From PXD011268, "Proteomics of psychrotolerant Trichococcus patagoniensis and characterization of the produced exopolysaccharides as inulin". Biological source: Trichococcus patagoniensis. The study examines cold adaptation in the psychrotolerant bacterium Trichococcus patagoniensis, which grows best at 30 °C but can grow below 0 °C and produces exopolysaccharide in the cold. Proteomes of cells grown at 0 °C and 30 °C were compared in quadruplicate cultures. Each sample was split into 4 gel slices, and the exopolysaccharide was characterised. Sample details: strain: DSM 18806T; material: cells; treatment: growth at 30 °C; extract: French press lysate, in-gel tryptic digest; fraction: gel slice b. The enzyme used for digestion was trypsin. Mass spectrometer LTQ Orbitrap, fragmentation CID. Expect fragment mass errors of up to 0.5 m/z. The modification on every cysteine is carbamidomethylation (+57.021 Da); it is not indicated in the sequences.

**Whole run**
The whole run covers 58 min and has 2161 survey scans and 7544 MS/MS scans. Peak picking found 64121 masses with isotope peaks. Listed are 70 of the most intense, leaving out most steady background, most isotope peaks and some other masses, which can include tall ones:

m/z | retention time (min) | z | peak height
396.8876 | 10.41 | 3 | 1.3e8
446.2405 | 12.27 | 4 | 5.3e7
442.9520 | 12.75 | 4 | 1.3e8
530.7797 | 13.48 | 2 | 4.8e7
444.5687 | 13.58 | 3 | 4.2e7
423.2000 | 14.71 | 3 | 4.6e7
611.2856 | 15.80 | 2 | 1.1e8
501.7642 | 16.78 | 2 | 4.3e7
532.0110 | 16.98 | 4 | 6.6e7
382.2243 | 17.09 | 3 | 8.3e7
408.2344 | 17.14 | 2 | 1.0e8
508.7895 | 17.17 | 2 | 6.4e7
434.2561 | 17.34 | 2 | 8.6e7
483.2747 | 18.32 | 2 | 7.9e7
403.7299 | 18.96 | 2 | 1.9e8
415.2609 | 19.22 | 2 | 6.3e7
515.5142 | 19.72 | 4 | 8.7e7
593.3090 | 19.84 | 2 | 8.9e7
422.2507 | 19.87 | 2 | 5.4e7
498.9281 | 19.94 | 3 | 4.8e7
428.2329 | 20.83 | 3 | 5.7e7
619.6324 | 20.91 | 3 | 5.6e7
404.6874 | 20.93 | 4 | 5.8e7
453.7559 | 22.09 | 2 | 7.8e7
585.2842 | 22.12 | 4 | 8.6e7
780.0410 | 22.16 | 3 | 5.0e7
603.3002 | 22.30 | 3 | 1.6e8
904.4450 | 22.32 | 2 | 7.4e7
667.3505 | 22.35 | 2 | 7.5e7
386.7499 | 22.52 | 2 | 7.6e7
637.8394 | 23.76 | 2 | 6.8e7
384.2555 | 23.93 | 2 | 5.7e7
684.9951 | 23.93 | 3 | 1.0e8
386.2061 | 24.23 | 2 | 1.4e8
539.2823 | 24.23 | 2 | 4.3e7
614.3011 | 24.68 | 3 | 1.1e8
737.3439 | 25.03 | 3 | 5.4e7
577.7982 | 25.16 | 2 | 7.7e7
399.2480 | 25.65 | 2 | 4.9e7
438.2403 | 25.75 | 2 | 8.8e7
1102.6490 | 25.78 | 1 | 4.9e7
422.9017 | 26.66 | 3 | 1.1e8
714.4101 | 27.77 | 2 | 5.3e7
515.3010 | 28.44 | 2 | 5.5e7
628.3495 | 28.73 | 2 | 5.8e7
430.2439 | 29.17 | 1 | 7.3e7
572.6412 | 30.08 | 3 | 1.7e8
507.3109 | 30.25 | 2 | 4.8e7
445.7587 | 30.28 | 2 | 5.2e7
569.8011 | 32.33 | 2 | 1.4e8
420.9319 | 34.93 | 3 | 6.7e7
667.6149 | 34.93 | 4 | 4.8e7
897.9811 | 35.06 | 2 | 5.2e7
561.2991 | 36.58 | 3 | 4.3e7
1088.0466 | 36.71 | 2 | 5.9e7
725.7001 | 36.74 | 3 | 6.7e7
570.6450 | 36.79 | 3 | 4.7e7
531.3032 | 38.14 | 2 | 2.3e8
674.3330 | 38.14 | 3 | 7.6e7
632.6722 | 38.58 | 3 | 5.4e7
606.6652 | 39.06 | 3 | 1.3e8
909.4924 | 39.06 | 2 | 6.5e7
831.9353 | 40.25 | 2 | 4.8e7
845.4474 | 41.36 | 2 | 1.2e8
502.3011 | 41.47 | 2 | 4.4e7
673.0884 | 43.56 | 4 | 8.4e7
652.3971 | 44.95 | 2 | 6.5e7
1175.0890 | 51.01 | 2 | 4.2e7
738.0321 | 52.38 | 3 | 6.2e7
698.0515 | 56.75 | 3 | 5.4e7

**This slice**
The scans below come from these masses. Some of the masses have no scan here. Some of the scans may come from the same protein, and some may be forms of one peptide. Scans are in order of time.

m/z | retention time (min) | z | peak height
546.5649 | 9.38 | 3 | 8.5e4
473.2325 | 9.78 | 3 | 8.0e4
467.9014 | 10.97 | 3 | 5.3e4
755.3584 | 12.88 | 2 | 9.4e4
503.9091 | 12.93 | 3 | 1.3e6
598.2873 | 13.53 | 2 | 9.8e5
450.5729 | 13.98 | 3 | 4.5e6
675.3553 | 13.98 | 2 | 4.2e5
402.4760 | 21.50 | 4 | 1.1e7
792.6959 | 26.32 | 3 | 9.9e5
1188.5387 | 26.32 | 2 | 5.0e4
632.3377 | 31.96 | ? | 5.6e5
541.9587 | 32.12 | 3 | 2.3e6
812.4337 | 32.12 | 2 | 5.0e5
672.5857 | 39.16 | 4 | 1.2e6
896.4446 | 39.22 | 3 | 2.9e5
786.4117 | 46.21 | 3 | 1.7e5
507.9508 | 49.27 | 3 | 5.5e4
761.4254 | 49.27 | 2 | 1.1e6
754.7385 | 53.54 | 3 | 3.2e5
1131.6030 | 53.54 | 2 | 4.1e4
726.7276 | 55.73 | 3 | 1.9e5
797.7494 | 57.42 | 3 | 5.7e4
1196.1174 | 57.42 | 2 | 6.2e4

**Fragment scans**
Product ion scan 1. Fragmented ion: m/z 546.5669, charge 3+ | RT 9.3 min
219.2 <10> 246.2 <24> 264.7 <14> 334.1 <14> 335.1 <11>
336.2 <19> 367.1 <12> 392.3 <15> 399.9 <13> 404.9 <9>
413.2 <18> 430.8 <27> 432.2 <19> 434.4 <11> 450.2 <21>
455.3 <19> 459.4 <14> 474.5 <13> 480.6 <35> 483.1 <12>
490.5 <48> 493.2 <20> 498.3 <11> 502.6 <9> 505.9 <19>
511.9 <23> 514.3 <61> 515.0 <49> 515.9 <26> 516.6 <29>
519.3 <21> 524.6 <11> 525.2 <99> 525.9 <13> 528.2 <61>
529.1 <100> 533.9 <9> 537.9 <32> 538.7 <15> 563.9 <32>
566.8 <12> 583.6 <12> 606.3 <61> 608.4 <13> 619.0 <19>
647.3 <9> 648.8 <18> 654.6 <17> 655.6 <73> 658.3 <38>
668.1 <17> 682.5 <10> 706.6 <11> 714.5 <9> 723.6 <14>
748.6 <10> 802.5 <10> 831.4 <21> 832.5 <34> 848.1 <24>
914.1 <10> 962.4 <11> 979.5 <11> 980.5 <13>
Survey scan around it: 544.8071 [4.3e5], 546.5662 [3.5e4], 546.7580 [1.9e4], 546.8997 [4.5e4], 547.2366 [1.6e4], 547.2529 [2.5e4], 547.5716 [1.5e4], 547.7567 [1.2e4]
Annotation: b(9)^2+ = 490.5; y(10)^2+ = 655.6; y(5) = 658.3; y(12)^2+ = 748.6; b(9) = 980.5
Match: AAADHM(ox)YGM(ox)PHNYK
Confidence: 0.80
From: NADPH-dependent 2,4-dienoyl-CoA reductase/sulfur reductase-like enzyme (C8U37_10848, A0A2T5IKY5), if the peptide is right

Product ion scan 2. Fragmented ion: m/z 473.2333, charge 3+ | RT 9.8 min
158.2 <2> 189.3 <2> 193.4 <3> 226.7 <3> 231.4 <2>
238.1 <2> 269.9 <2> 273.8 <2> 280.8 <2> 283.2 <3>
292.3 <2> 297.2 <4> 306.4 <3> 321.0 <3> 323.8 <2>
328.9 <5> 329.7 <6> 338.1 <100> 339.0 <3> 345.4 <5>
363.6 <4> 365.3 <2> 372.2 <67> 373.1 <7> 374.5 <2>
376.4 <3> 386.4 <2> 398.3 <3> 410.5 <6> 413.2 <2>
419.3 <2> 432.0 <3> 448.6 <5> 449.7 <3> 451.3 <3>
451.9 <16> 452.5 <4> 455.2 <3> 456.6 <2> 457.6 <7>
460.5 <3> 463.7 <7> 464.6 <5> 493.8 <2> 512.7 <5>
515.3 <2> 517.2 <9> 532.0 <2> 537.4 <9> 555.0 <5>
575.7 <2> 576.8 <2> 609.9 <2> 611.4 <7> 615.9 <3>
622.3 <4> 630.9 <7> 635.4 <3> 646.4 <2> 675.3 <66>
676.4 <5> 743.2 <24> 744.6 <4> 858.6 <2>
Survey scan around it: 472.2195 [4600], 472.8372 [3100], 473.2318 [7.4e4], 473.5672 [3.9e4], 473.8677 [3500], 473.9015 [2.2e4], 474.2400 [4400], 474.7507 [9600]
Annotation: y(6)^2+ = 323.8; b(5)^2+ = 338.1; y(7)^2+ = 372.2; y(9)^2+ = 493.8; y(5) = 517.2; b(9)^2+ = 537.4; y(6) = 646.4; b(5) = 675.3; b(5) iso1 = 676.4; y(7) = 743.2
Match: M(ox)RKQDPEGDLGR
Confidence: 0.99
From: LytR family transcriptional attenuator (C8U37_102135, A0A2T5IQC6)

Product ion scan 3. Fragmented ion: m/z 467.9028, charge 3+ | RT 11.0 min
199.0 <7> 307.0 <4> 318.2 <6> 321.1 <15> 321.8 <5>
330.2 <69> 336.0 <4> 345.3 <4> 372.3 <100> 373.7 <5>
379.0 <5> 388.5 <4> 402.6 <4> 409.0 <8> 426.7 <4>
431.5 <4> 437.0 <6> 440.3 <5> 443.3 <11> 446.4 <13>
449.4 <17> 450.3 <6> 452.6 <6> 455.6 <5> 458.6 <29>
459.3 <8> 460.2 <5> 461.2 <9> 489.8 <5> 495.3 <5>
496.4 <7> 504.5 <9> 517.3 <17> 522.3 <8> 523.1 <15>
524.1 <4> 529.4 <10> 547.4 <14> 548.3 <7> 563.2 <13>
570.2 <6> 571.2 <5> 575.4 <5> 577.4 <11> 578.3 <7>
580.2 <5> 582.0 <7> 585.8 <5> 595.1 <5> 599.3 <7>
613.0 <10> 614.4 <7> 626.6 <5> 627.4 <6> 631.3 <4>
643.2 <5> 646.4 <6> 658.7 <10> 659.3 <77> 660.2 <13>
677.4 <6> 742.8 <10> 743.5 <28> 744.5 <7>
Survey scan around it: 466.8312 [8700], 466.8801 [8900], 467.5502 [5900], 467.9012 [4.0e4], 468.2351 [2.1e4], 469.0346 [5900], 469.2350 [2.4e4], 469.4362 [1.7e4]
Against scan 2, the neutral mass is about 15.99 Da lighter. Recurring here: scan 2's y(5), y(6), y(7) and y(7)^2+. Moved by the same mass, divided by the ion's charge: scan 2's b(5) to 659.3, b(5)^2+ to 330.2, b(9)^2+ to 529.4.
Annotation: b(5)^2+ = 330.2; y(3) = 345.3; y(7)^2+ = 372.3; b(7)^2+ or y(4)-NH3 = 443.3; y(5) = 517.3; b(9)^2+ = 529.4; y(6) = 646.4; b(5) = 659.3; b(5) iso1 = 660.2; y(7) = 743.5; y(7) iso1 = 744.5
Match: MRKQDPEGDLGR
Confidence: 0.99
From: LytR family transcriptional attenuator (C8U37_102135, A0A2T5IQC6)

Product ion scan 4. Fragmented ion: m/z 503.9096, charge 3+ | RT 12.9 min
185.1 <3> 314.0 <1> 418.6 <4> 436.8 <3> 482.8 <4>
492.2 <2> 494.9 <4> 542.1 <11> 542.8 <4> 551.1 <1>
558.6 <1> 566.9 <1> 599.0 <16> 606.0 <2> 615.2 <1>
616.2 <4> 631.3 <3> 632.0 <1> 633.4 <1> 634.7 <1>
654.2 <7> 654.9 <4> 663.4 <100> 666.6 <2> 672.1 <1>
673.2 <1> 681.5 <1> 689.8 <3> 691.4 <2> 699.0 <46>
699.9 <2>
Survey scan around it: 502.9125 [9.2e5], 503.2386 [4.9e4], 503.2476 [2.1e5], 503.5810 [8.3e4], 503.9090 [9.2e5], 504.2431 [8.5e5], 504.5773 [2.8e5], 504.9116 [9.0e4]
Annotation: b(2) = 185.1; y(8)^2+ = 542.1; y(9)^2+ = 599.0; b(6) = 631.3; y(10)-H2O^2+ = 654.2; y(10)^2+ = 663.4; y(11)-H2O^2+ = 689.8; y(11)^2+ = 699.0
Match: IAELGM(ox)M(ox)HRYEK
Confidence: 0.90
From: Threonine--tRNA ligase (thrS, A0A2T5IQX5)

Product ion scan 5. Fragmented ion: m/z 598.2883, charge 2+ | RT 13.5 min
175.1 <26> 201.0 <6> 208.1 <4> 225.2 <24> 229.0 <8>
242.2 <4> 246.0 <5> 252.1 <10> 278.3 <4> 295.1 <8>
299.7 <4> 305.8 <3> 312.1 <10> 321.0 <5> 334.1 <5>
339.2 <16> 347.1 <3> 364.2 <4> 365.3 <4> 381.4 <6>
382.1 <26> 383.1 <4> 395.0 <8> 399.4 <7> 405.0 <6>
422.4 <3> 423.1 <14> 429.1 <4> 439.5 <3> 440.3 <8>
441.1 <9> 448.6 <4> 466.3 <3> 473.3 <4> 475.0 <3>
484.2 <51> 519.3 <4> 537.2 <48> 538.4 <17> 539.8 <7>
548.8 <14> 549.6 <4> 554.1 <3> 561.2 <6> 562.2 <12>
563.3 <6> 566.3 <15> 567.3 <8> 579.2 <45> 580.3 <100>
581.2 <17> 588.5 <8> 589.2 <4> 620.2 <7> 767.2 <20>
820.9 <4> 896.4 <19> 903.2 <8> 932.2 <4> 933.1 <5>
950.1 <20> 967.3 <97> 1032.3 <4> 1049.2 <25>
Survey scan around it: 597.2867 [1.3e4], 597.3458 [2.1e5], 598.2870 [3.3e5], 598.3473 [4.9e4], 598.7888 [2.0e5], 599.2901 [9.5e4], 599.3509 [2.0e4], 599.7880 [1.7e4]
Annotation: a(2) = 201.0; y(2) = 246.0; b(4) = 429.1; y(7)^2+ = 448.6; y(4) = 473.3; y(8)^2+ = 484.2; y(9)^2+ = 548.8; prec-H2O^2+ = 589.2; y(5) = 620.2; y(6) = 767.2; y(7) = 896.4; b(8)-H2O = 932.2; b(8)-NH3 = 933.1; b(8) = 950.1; y(8) = 967.3; b(9)-NH3 = 1032.3; b(9) = 1049.2
Match: VEAEM(ox)M(ox)NIVK
Confidence: 0.99
From: Threonine--tRNA ligase (thrS, A0A2T5IQX5)

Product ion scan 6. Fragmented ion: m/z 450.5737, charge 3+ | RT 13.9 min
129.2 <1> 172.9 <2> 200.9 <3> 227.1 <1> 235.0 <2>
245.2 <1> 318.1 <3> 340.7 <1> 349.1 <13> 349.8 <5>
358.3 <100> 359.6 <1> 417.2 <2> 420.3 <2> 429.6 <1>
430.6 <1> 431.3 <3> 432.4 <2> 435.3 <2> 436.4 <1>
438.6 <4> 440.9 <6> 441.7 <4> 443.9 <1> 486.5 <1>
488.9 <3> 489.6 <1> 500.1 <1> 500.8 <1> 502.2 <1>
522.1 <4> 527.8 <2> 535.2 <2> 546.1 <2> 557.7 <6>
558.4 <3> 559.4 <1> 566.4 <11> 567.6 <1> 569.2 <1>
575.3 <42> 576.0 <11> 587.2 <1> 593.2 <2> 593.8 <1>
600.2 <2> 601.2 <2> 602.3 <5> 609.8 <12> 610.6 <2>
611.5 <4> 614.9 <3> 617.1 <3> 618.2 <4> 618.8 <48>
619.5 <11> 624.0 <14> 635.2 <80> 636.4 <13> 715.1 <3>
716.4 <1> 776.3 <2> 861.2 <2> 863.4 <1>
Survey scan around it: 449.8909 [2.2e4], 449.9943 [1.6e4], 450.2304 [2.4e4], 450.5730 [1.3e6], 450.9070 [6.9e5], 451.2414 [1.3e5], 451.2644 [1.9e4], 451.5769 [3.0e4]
Annotation: b(2) = 200.9; b(5)^2+ = 318.1; y(6)-H2O^2+ = 349.1; y(6)^2+ = 358.3; b(7)^2+ = 431.3; b(8)^2+ = 488.9; y(9)-H2O^2+ = 566.4; y(9)^2+ = 575.3; b(10)^2+ = 602.3; y(10)-H2O^2+ = 609.8; b(5)-H2O = 617.1; y(5) = 618.2; y(10)^2+ = 618.8; b(5) = 635.2
Match: LSYRDPEDKVK
Confidence: 0.99
From: Threonine--tRNA ligase (thrS, A0A2T5IQX5)

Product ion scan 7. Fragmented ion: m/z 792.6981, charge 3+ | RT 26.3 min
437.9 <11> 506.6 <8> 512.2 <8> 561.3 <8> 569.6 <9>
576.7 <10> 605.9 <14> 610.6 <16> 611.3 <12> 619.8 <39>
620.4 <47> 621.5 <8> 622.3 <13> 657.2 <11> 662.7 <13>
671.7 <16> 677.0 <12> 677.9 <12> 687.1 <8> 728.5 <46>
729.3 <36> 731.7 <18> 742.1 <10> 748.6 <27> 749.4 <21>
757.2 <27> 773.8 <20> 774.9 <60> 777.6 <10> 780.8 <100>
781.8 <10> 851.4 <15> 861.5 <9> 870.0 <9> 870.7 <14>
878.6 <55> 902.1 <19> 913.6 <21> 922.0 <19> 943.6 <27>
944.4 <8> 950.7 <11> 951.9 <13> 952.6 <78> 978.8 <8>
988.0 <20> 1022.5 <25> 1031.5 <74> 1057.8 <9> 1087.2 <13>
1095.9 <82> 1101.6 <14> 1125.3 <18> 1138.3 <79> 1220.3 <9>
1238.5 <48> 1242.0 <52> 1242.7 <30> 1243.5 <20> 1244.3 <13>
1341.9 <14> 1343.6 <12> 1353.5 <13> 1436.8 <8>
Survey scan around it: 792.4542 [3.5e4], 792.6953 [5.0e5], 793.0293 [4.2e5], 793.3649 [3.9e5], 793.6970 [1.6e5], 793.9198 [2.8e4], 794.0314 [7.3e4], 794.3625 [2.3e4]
Annotation: b(10)^2+ = 506.6; y(9)^2+ = 512.2; b(12)^2+ = 619.8; y(6) = 620.4; y(6) iso1 = 621.5; b(7)-H2O = 657.2; b(14)^2+ = 757.2; y(15)^2+ = 851.4; b(16)-H2O^2+ = 870.0; b(16)^2+ = 878.6; y(16)^2+ = 902.1; y(17)^2+ = 952.6; y(18)^2+ = 988.0; y(19)^2+ = 1031.5; y(20)^2+ = 1095.9; b(21)^2+ = 1101.6; b(11) = 1125.3; y(10) = 1138.3; b(12) = 1238.5; b(13) = 1353.5
Match: ANESATTAEHLIDCNESGSTLR
Confidence: 0.99
From: 3-phosphoshikimate 1-carboxyvinyltransferase (aroA, A0A2T5IN57)

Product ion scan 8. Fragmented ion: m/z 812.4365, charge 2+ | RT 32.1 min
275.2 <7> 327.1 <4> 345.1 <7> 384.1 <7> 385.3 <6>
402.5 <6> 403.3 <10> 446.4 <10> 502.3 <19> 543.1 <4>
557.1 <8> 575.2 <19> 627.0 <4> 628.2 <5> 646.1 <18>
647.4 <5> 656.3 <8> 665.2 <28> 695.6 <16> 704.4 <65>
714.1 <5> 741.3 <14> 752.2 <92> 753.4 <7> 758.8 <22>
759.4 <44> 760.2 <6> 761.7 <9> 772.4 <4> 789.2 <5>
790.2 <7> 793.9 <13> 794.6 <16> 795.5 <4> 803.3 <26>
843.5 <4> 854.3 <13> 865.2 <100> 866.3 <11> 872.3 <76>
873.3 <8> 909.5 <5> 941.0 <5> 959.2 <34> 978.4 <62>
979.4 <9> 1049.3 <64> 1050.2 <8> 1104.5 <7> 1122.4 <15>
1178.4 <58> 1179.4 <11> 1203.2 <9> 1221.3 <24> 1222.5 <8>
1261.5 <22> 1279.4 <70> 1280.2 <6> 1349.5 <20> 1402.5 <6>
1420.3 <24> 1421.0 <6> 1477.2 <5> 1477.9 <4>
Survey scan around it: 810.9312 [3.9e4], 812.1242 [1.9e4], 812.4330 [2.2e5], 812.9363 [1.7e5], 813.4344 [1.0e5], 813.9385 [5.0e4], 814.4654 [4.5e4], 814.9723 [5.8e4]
Annotation: b(3)-H2O = 327.1; b(3) = 345.1; y(5) = 502.3; b(5)-H2O = 557.1; b(5) = 575.2; b(6)-H2O = 628.2; b(6) = 646.1; y(6) = 665.2; y(13)^2+ = 704.4; b(7)-H2O = 741.3; y(7) = 752.2; y(7) iso1 = 753.4; y(14)^2+ = 761.7; prec-H2O^2+ = 803.3; b(8)-H2O = 854.3; y(8) = 865.2; y(8) iso1 = 866.3; b(8) = 872.3; b(8) iso1 = 873.3; b(9) = 959.2; y(9) = 978.4; y(9) iso1 = 979.4; y(10) = 1049.3; y(10) iso1 = 1050.2; b(10)-H2O = 1104.5; b(10) = 1122.4; y(11) = 1178.4; y(11) iso1 = 1179.4; b(11) = 1221.3; b(11) iso1 = 1222.5; y(12)-H2O = 1261.5; y(12) = 1279.4; b(12) = 1349.5; b(13)-H2O = 1402.5
Match: TDKTEALLSYVQAGK
Confidence: 0.99
From: S-adenosylmethionine synthase (metK, A0A2T5IKM0)

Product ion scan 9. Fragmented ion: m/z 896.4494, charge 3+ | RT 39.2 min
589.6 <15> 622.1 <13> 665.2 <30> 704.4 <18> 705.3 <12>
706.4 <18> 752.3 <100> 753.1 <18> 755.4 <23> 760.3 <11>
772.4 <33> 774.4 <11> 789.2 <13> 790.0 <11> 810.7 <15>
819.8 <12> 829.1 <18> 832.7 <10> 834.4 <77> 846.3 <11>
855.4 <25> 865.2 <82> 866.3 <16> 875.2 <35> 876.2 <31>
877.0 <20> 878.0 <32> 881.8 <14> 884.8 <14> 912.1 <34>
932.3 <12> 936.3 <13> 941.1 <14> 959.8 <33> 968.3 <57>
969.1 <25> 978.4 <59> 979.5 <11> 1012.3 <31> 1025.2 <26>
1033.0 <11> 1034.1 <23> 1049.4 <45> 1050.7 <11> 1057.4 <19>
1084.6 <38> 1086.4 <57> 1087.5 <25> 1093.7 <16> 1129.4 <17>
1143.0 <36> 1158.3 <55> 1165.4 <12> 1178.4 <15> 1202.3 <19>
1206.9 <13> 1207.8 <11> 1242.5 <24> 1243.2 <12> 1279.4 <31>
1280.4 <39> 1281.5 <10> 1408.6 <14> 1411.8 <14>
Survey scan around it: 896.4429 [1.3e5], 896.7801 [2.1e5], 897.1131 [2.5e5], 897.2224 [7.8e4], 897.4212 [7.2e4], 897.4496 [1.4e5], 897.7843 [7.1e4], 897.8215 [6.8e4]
Compared with scan 8, the neutral mass is about 1063.47 Da heavier. Shared peaks include scan 8's y(6), y(7), y(8), y(9), y(10), y(11), y(12) and y(13)^2+.
Annotation: y(6) = 665.2; y(13)^2+ = 704.4; y(7) = 752.3; y(7) iso1 = 753.1; b(13)^2+ = 755.4; y(20)^3+ = 772.4; b(7)-H2O = 789.2; b(14)-H2O^2+ or y(21)^3+ = 810.7; b(14)^2+ = 819.8; y(22)^3+ = 834.4; b(15)-H2O^2+ = 846.3; b(15)^2+ = 855.4; y(8) = 865.2; y(8) iso1 = 866.3; b(16)^2+ = 912.1; b(8) = 936.3; y(17)^2+ = 941.1; b(17)^2+ = 968.3; y(9) = 978.4; y(9) iso1 = 979.5; b(18)^2+ = 1012.3; y(18)^2+ = 1034.1; y(10) = 1049.4; y(19)^2+ = 1084.6; b(19)^2+ = 1093.7; b(20)^2+ = 1143.0; y(20)^2+ = 1158.3; b(10) = 1165.4; y(11) = 1178.4; y(12) = 1279.4; b(11) = 1280.4; b(11) iso1 = 1281.5
Match: ADADFTWEKTDKTEALLSYVQAGK
Confidence: 0.99
From: S-adenosylmethionine synthase (metK, A0A2T5IKM0)

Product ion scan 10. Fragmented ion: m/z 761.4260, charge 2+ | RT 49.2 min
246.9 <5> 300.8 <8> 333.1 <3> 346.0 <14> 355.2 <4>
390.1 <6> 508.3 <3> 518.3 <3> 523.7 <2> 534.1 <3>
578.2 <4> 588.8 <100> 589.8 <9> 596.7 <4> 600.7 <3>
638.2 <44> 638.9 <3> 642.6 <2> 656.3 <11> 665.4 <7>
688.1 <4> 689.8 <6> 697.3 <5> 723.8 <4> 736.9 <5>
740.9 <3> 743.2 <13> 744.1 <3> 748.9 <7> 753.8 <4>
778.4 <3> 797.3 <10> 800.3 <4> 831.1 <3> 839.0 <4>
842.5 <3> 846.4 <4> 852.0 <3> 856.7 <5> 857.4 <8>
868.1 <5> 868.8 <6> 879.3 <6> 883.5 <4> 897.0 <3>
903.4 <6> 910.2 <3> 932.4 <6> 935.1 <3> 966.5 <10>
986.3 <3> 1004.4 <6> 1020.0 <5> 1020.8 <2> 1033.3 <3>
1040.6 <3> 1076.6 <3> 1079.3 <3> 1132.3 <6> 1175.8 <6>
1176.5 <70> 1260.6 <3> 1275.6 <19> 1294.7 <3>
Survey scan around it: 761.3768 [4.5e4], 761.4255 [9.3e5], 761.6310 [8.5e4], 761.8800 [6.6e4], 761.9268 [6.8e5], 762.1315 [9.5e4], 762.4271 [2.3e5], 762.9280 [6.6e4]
Annotation: b(2) = 246.9; y(3) = 333.1; b(3) = 346.0; y(4) = 390.1; y(11)^2+ = 588.8; y(12)^2+ = 638.2; y(7) = 778.4; b(8) = 857.4; y(8) = 879.3; y(9) = 966.5; b(9) = 1004.4; y(11) = 1176.5; b(12) = 1260.6; y(12) = 1275.6
Match: FVVPISTLFQGASR
Confidence: 0.99
From: 3-phosphoshikimate 1-carboxyvinyltransferase (aroA, A0A2T5IN57)

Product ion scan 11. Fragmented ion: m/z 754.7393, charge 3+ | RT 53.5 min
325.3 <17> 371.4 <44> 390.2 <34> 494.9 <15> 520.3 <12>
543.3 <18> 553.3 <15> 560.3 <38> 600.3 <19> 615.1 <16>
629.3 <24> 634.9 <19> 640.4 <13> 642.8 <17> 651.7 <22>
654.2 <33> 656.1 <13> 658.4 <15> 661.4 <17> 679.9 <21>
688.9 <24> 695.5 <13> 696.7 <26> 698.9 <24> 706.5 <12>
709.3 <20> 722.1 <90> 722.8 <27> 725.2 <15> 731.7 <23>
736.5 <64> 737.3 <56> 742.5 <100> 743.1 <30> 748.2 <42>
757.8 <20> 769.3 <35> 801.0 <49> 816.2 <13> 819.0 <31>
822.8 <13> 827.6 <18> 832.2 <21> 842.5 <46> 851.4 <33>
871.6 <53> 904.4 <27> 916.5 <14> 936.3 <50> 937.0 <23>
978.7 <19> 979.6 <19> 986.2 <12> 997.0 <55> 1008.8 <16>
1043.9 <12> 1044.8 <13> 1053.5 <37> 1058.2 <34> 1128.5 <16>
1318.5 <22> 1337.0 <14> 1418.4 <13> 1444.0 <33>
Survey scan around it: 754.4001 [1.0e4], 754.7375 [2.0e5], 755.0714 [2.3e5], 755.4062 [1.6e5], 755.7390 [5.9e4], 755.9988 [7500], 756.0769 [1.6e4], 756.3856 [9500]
Annotation: y(3) = 390.2; y(5)-NH3 = 543.3; y(5) = 560.3; b(7) = 600.3; b(13)^2+ = 658.4; y(6) = 661.4; y(14)-H2O^2+ = 709.3; b(15)^2+ = 722.8; y(7) = 748.2; b(16)^2+ = 757.8; b(9) = 827.6; y(16)^2+ = 832.2; b(19)-H2O^2+ = 871.6; b(20)^2+ = 937.0; y(20)^2+ = 997.0; y(21)^2+ = 1053.5
Match: GVIGSSVVQVFELGAASTGLNEK
Confidence: 0.90
From: NADPH-dependent 2,4-dienoyl-CoA reductase/sulfur reductase-like enzyme (C8U37_10848, A0A2T5IKY5)

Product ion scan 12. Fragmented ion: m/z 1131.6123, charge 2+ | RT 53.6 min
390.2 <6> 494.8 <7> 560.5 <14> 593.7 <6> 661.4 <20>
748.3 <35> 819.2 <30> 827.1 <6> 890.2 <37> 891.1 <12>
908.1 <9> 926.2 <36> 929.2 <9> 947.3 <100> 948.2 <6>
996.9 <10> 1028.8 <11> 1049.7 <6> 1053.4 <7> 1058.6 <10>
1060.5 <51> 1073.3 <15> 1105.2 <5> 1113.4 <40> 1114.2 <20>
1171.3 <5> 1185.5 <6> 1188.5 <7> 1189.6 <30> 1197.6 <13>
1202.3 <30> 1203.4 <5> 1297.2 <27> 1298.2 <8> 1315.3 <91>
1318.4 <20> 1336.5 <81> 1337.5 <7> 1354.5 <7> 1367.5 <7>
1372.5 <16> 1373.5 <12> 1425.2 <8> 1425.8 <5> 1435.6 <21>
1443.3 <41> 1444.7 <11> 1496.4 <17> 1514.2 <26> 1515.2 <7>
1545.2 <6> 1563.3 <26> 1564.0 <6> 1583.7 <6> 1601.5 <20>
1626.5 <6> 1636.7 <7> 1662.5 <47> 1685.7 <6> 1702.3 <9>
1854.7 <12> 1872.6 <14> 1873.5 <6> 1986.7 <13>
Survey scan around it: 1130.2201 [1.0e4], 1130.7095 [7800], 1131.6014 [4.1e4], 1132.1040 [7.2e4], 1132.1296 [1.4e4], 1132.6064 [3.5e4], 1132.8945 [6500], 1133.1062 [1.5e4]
Same neutral mass as scan 11, in a different charge state and at about the same time. Shared peaks include that scan's b(9), y(3), y(6), y(7), y(20)^2+ and y(21)^2+.
Annotation: y(3) = 390.2; y(6) = 661.4; y(7) = 748.3; y(8) = 819.2; b(9) = 827.1; y(9) = 890.2; y(9) iso1 = 891.1; b(10)-H2O = 908.1; b(10) = 926.2; y(10)-H2O = 929.2; y(10) = 947.3; y(10) iso1 = 948.2; y(20)^2+ = 996.9; y(21)^2+ = 1053.4; y(11) = 1060.5; b(11) = 1073.3; y(12)-H2O = 1171.3; b(12)-NH3 = 1185.5; y(12) = 1189.6; b(12) = 1202.3; b(12) iso1 = 1203.4; b(13) = 1315.3; y(13)-H2O = 1318.4; y(13) = 1336.5; y(13) iso1 = 1337.5; b(14)-H2O = 1354.5; b(14) = 1372.5; b(14) iso1 = 1373.5; y(14) = 1435.6; b(17)-H2O = 1583.7; b(17) = 1601.5; y(16) = 1662.5; b(18)-NH3 = 1685.7; b(20)-H2O = 1854.7; b(20) = 1872.6; b(20) iso1 = 1873.5; b(21) = 1986.7
Match: GVIGSSVVQVFELGAASTGLNEK
Confidence: 0.99
From: NADPH-dependent 2,4-dienoyl-CoA reductase/sulfur reductase-like enzyme (C8U37_10848, A0A2T5IKY5)

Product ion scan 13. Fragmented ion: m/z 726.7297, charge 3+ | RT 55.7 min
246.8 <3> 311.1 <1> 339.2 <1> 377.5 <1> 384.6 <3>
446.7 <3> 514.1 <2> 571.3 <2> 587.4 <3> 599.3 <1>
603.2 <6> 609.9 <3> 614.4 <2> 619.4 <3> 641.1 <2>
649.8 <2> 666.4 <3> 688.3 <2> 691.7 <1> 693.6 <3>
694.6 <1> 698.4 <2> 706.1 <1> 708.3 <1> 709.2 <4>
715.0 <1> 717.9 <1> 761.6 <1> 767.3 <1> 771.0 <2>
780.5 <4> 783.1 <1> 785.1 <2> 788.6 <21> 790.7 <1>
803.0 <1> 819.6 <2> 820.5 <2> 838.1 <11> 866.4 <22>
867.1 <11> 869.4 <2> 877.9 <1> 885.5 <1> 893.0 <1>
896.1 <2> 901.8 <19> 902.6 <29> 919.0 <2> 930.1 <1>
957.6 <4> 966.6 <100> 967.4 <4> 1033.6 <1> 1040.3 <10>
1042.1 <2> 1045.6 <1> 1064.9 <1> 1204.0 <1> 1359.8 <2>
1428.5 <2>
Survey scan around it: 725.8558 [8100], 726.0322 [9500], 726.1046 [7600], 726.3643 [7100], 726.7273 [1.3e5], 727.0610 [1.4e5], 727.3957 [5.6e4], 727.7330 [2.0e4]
Annotation: b(2) = 246.8; b(6) = 603.2; y(6) = 619.4; b(15)^2+ = 780.5; y(15)^2+ = 788.6; y(16)^2+ = 838.1; y(17)^2+ = 866.4; y(18)^2+ = 901.8; y(19)-H2O^2+ = 957.6; y(19)^2+ = 966.6; y(20)^2+ = 1040.3; b(13) = 1359.8
Match: VFEAGVTVEEVAKSISNSLAK
Confidence: 0.90
From: Threonine--tRNA ligase (thrS, A0A2T5IQX5)

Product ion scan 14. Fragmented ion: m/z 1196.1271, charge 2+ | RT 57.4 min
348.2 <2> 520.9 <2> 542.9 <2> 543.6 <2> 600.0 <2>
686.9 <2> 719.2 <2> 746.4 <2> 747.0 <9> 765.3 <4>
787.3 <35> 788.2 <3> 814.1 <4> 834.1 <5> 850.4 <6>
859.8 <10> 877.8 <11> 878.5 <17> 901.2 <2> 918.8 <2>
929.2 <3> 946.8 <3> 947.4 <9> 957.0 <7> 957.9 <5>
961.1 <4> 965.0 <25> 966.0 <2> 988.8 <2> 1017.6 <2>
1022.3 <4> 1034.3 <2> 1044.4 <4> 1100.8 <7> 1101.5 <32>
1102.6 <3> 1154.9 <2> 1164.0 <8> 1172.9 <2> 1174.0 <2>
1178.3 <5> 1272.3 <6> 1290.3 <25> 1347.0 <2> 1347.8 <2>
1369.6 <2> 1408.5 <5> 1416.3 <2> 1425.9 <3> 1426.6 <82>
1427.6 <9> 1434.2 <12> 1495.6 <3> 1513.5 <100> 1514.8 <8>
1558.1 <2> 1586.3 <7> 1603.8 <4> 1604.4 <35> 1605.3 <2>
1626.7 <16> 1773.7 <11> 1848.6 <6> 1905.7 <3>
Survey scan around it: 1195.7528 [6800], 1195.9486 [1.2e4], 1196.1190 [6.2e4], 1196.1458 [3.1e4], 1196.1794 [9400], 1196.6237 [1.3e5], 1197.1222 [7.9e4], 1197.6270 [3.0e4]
Annotation: b(5)-H2O = 600.0; b(6)-H2O = 747.0; b(6) = 765.3; y(6) = 787.3; y(6) iso1 = 788.2; a(7) = 850.4; y(16)-H2O^2+ or b(7) = 878.5; b(8)-H2O = 947.4; y(17)^2+ = 961.1; b(8) = 965.0; b(8) iso1 = 966.0; y(18)^2+ = 1017.6; a(9) = 1034.3; y(10) = 1101.5; y(10) iso1 = 1102.6; b(11)-H2O = 1272.3; b(11) = 1290.3; y(13)-H2O = 1408.5; y(13) = 1426.6; y(13) iso1 = 1427.6; b(13) = 1434.2; y(14)-H2O = 1495.6; y(14) = 1513.5; b(15) = 1604.4; b(15) iso1 = 1605.3; y(15) = 1626.7; y(16) = 1773.7; b(17) = 1848.6
Match: ELDLFM(ox)ISPEVGSGLPFWLPK
Confidence: 0.99
From: Threonine--tRNA ligase (thrS, A0A2T5IQX5)

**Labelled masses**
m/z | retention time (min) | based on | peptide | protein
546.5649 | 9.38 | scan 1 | AAADHM(ox)YGM(ox)PHNYK (uncertain) | NADPH-dependent 2,4-dienoyl-CoA reductase/sulfur reductase-like enzyme (A0A2T5IKY5), if the peptide is right
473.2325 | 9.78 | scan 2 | M(ox)RKQDPEGDLGR | LytR family transcriptional attenuator (A0A2T5IQC6)
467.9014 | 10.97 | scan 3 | MRKQDPEGDLGR | LytR family transcriptional attenuator (A0A2T5IQC6)
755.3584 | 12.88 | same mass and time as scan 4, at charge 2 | IAELGM(ox)M(ox)HRYEK | thrS
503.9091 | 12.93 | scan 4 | IAELGM(ox)M(ox)HRYEK | thrS
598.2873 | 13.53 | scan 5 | VEAEM(ox)M(ox)NIVK | thrS
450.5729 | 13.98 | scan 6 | LSYRDPEDKVK | thrS
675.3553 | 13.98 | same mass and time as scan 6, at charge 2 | LSYRDPEDKVK | thrS
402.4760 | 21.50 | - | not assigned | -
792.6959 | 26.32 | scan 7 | ANESATTAEHLIDCNESGSTLR | aroA
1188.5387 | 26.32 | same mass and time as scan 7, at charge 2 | ANESATTAEHLIDCNESGSTLR | aroA
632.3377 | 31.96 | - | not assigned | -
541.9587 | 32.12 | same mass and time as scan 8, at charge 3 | TDKTEALLSYVQAGK | metK
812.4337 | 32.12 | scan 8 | TDKTEALLSYVQAGK | metK
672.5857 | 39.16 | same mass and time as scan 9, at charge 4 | ADADFTWEKTDKTEALLSYVQAGK | metK
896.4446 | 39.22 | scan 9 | ADADFTWEKTDKTEALLSYVQAGK | metK
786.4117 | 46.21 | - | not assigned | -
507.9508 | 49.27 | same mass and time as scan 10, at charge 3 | FVVPISTLFQGASR | aroA
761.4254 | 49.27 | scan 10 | FVVPISTLFQGASR | aroA
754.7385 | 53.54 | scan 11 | GVIGSSVVQVFELGAASTGLNEK | NADPH-dependent 2,4-dienoyl-CoA reductase/sulfur reductase-like enzyme (A0A2T5IKY5)
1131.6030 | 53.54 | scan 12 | GVIGSSVVQVFELGAASTGLNEK | NADPH-dependent 2,4-dienoyl-CoA reductase/sulfur reductase-like enzyme (A0A2T5IKY5)
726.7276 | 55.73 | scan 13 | VFEAGVTVEEVAKSISNSLAK | thrS
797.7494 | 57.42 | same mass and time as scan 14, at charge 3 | ELDLFM(ox)ISPEVGSGLPFWLPK | thrS
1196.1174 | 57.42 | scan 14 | ELDLFM(ox)ISPEVGSGLPFWLPK | thrS

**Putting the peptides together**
- Scans 4, 5, 6, 13 and 14: 5 peptides of Threonine--tRNA ligase (thrS, A0A2T5IQX5). These scans cover residues 15-35, 122-131, 249-269, 357-368 and 422-432 of its 644 residues.
- Scans 7 and 10: 2 peptides of 3-phosphoshikimate 1-carboxyvinyltransferase (aroA, A0A2T5IN57). These scans cover residues 83-118 of its 431 residues.
- Scans 8 and 9: 2 peptides of S-adenosylmethionine synthase (metK, A0A2T5IKM0). These scans cover residues 375-398 of its 398 residues.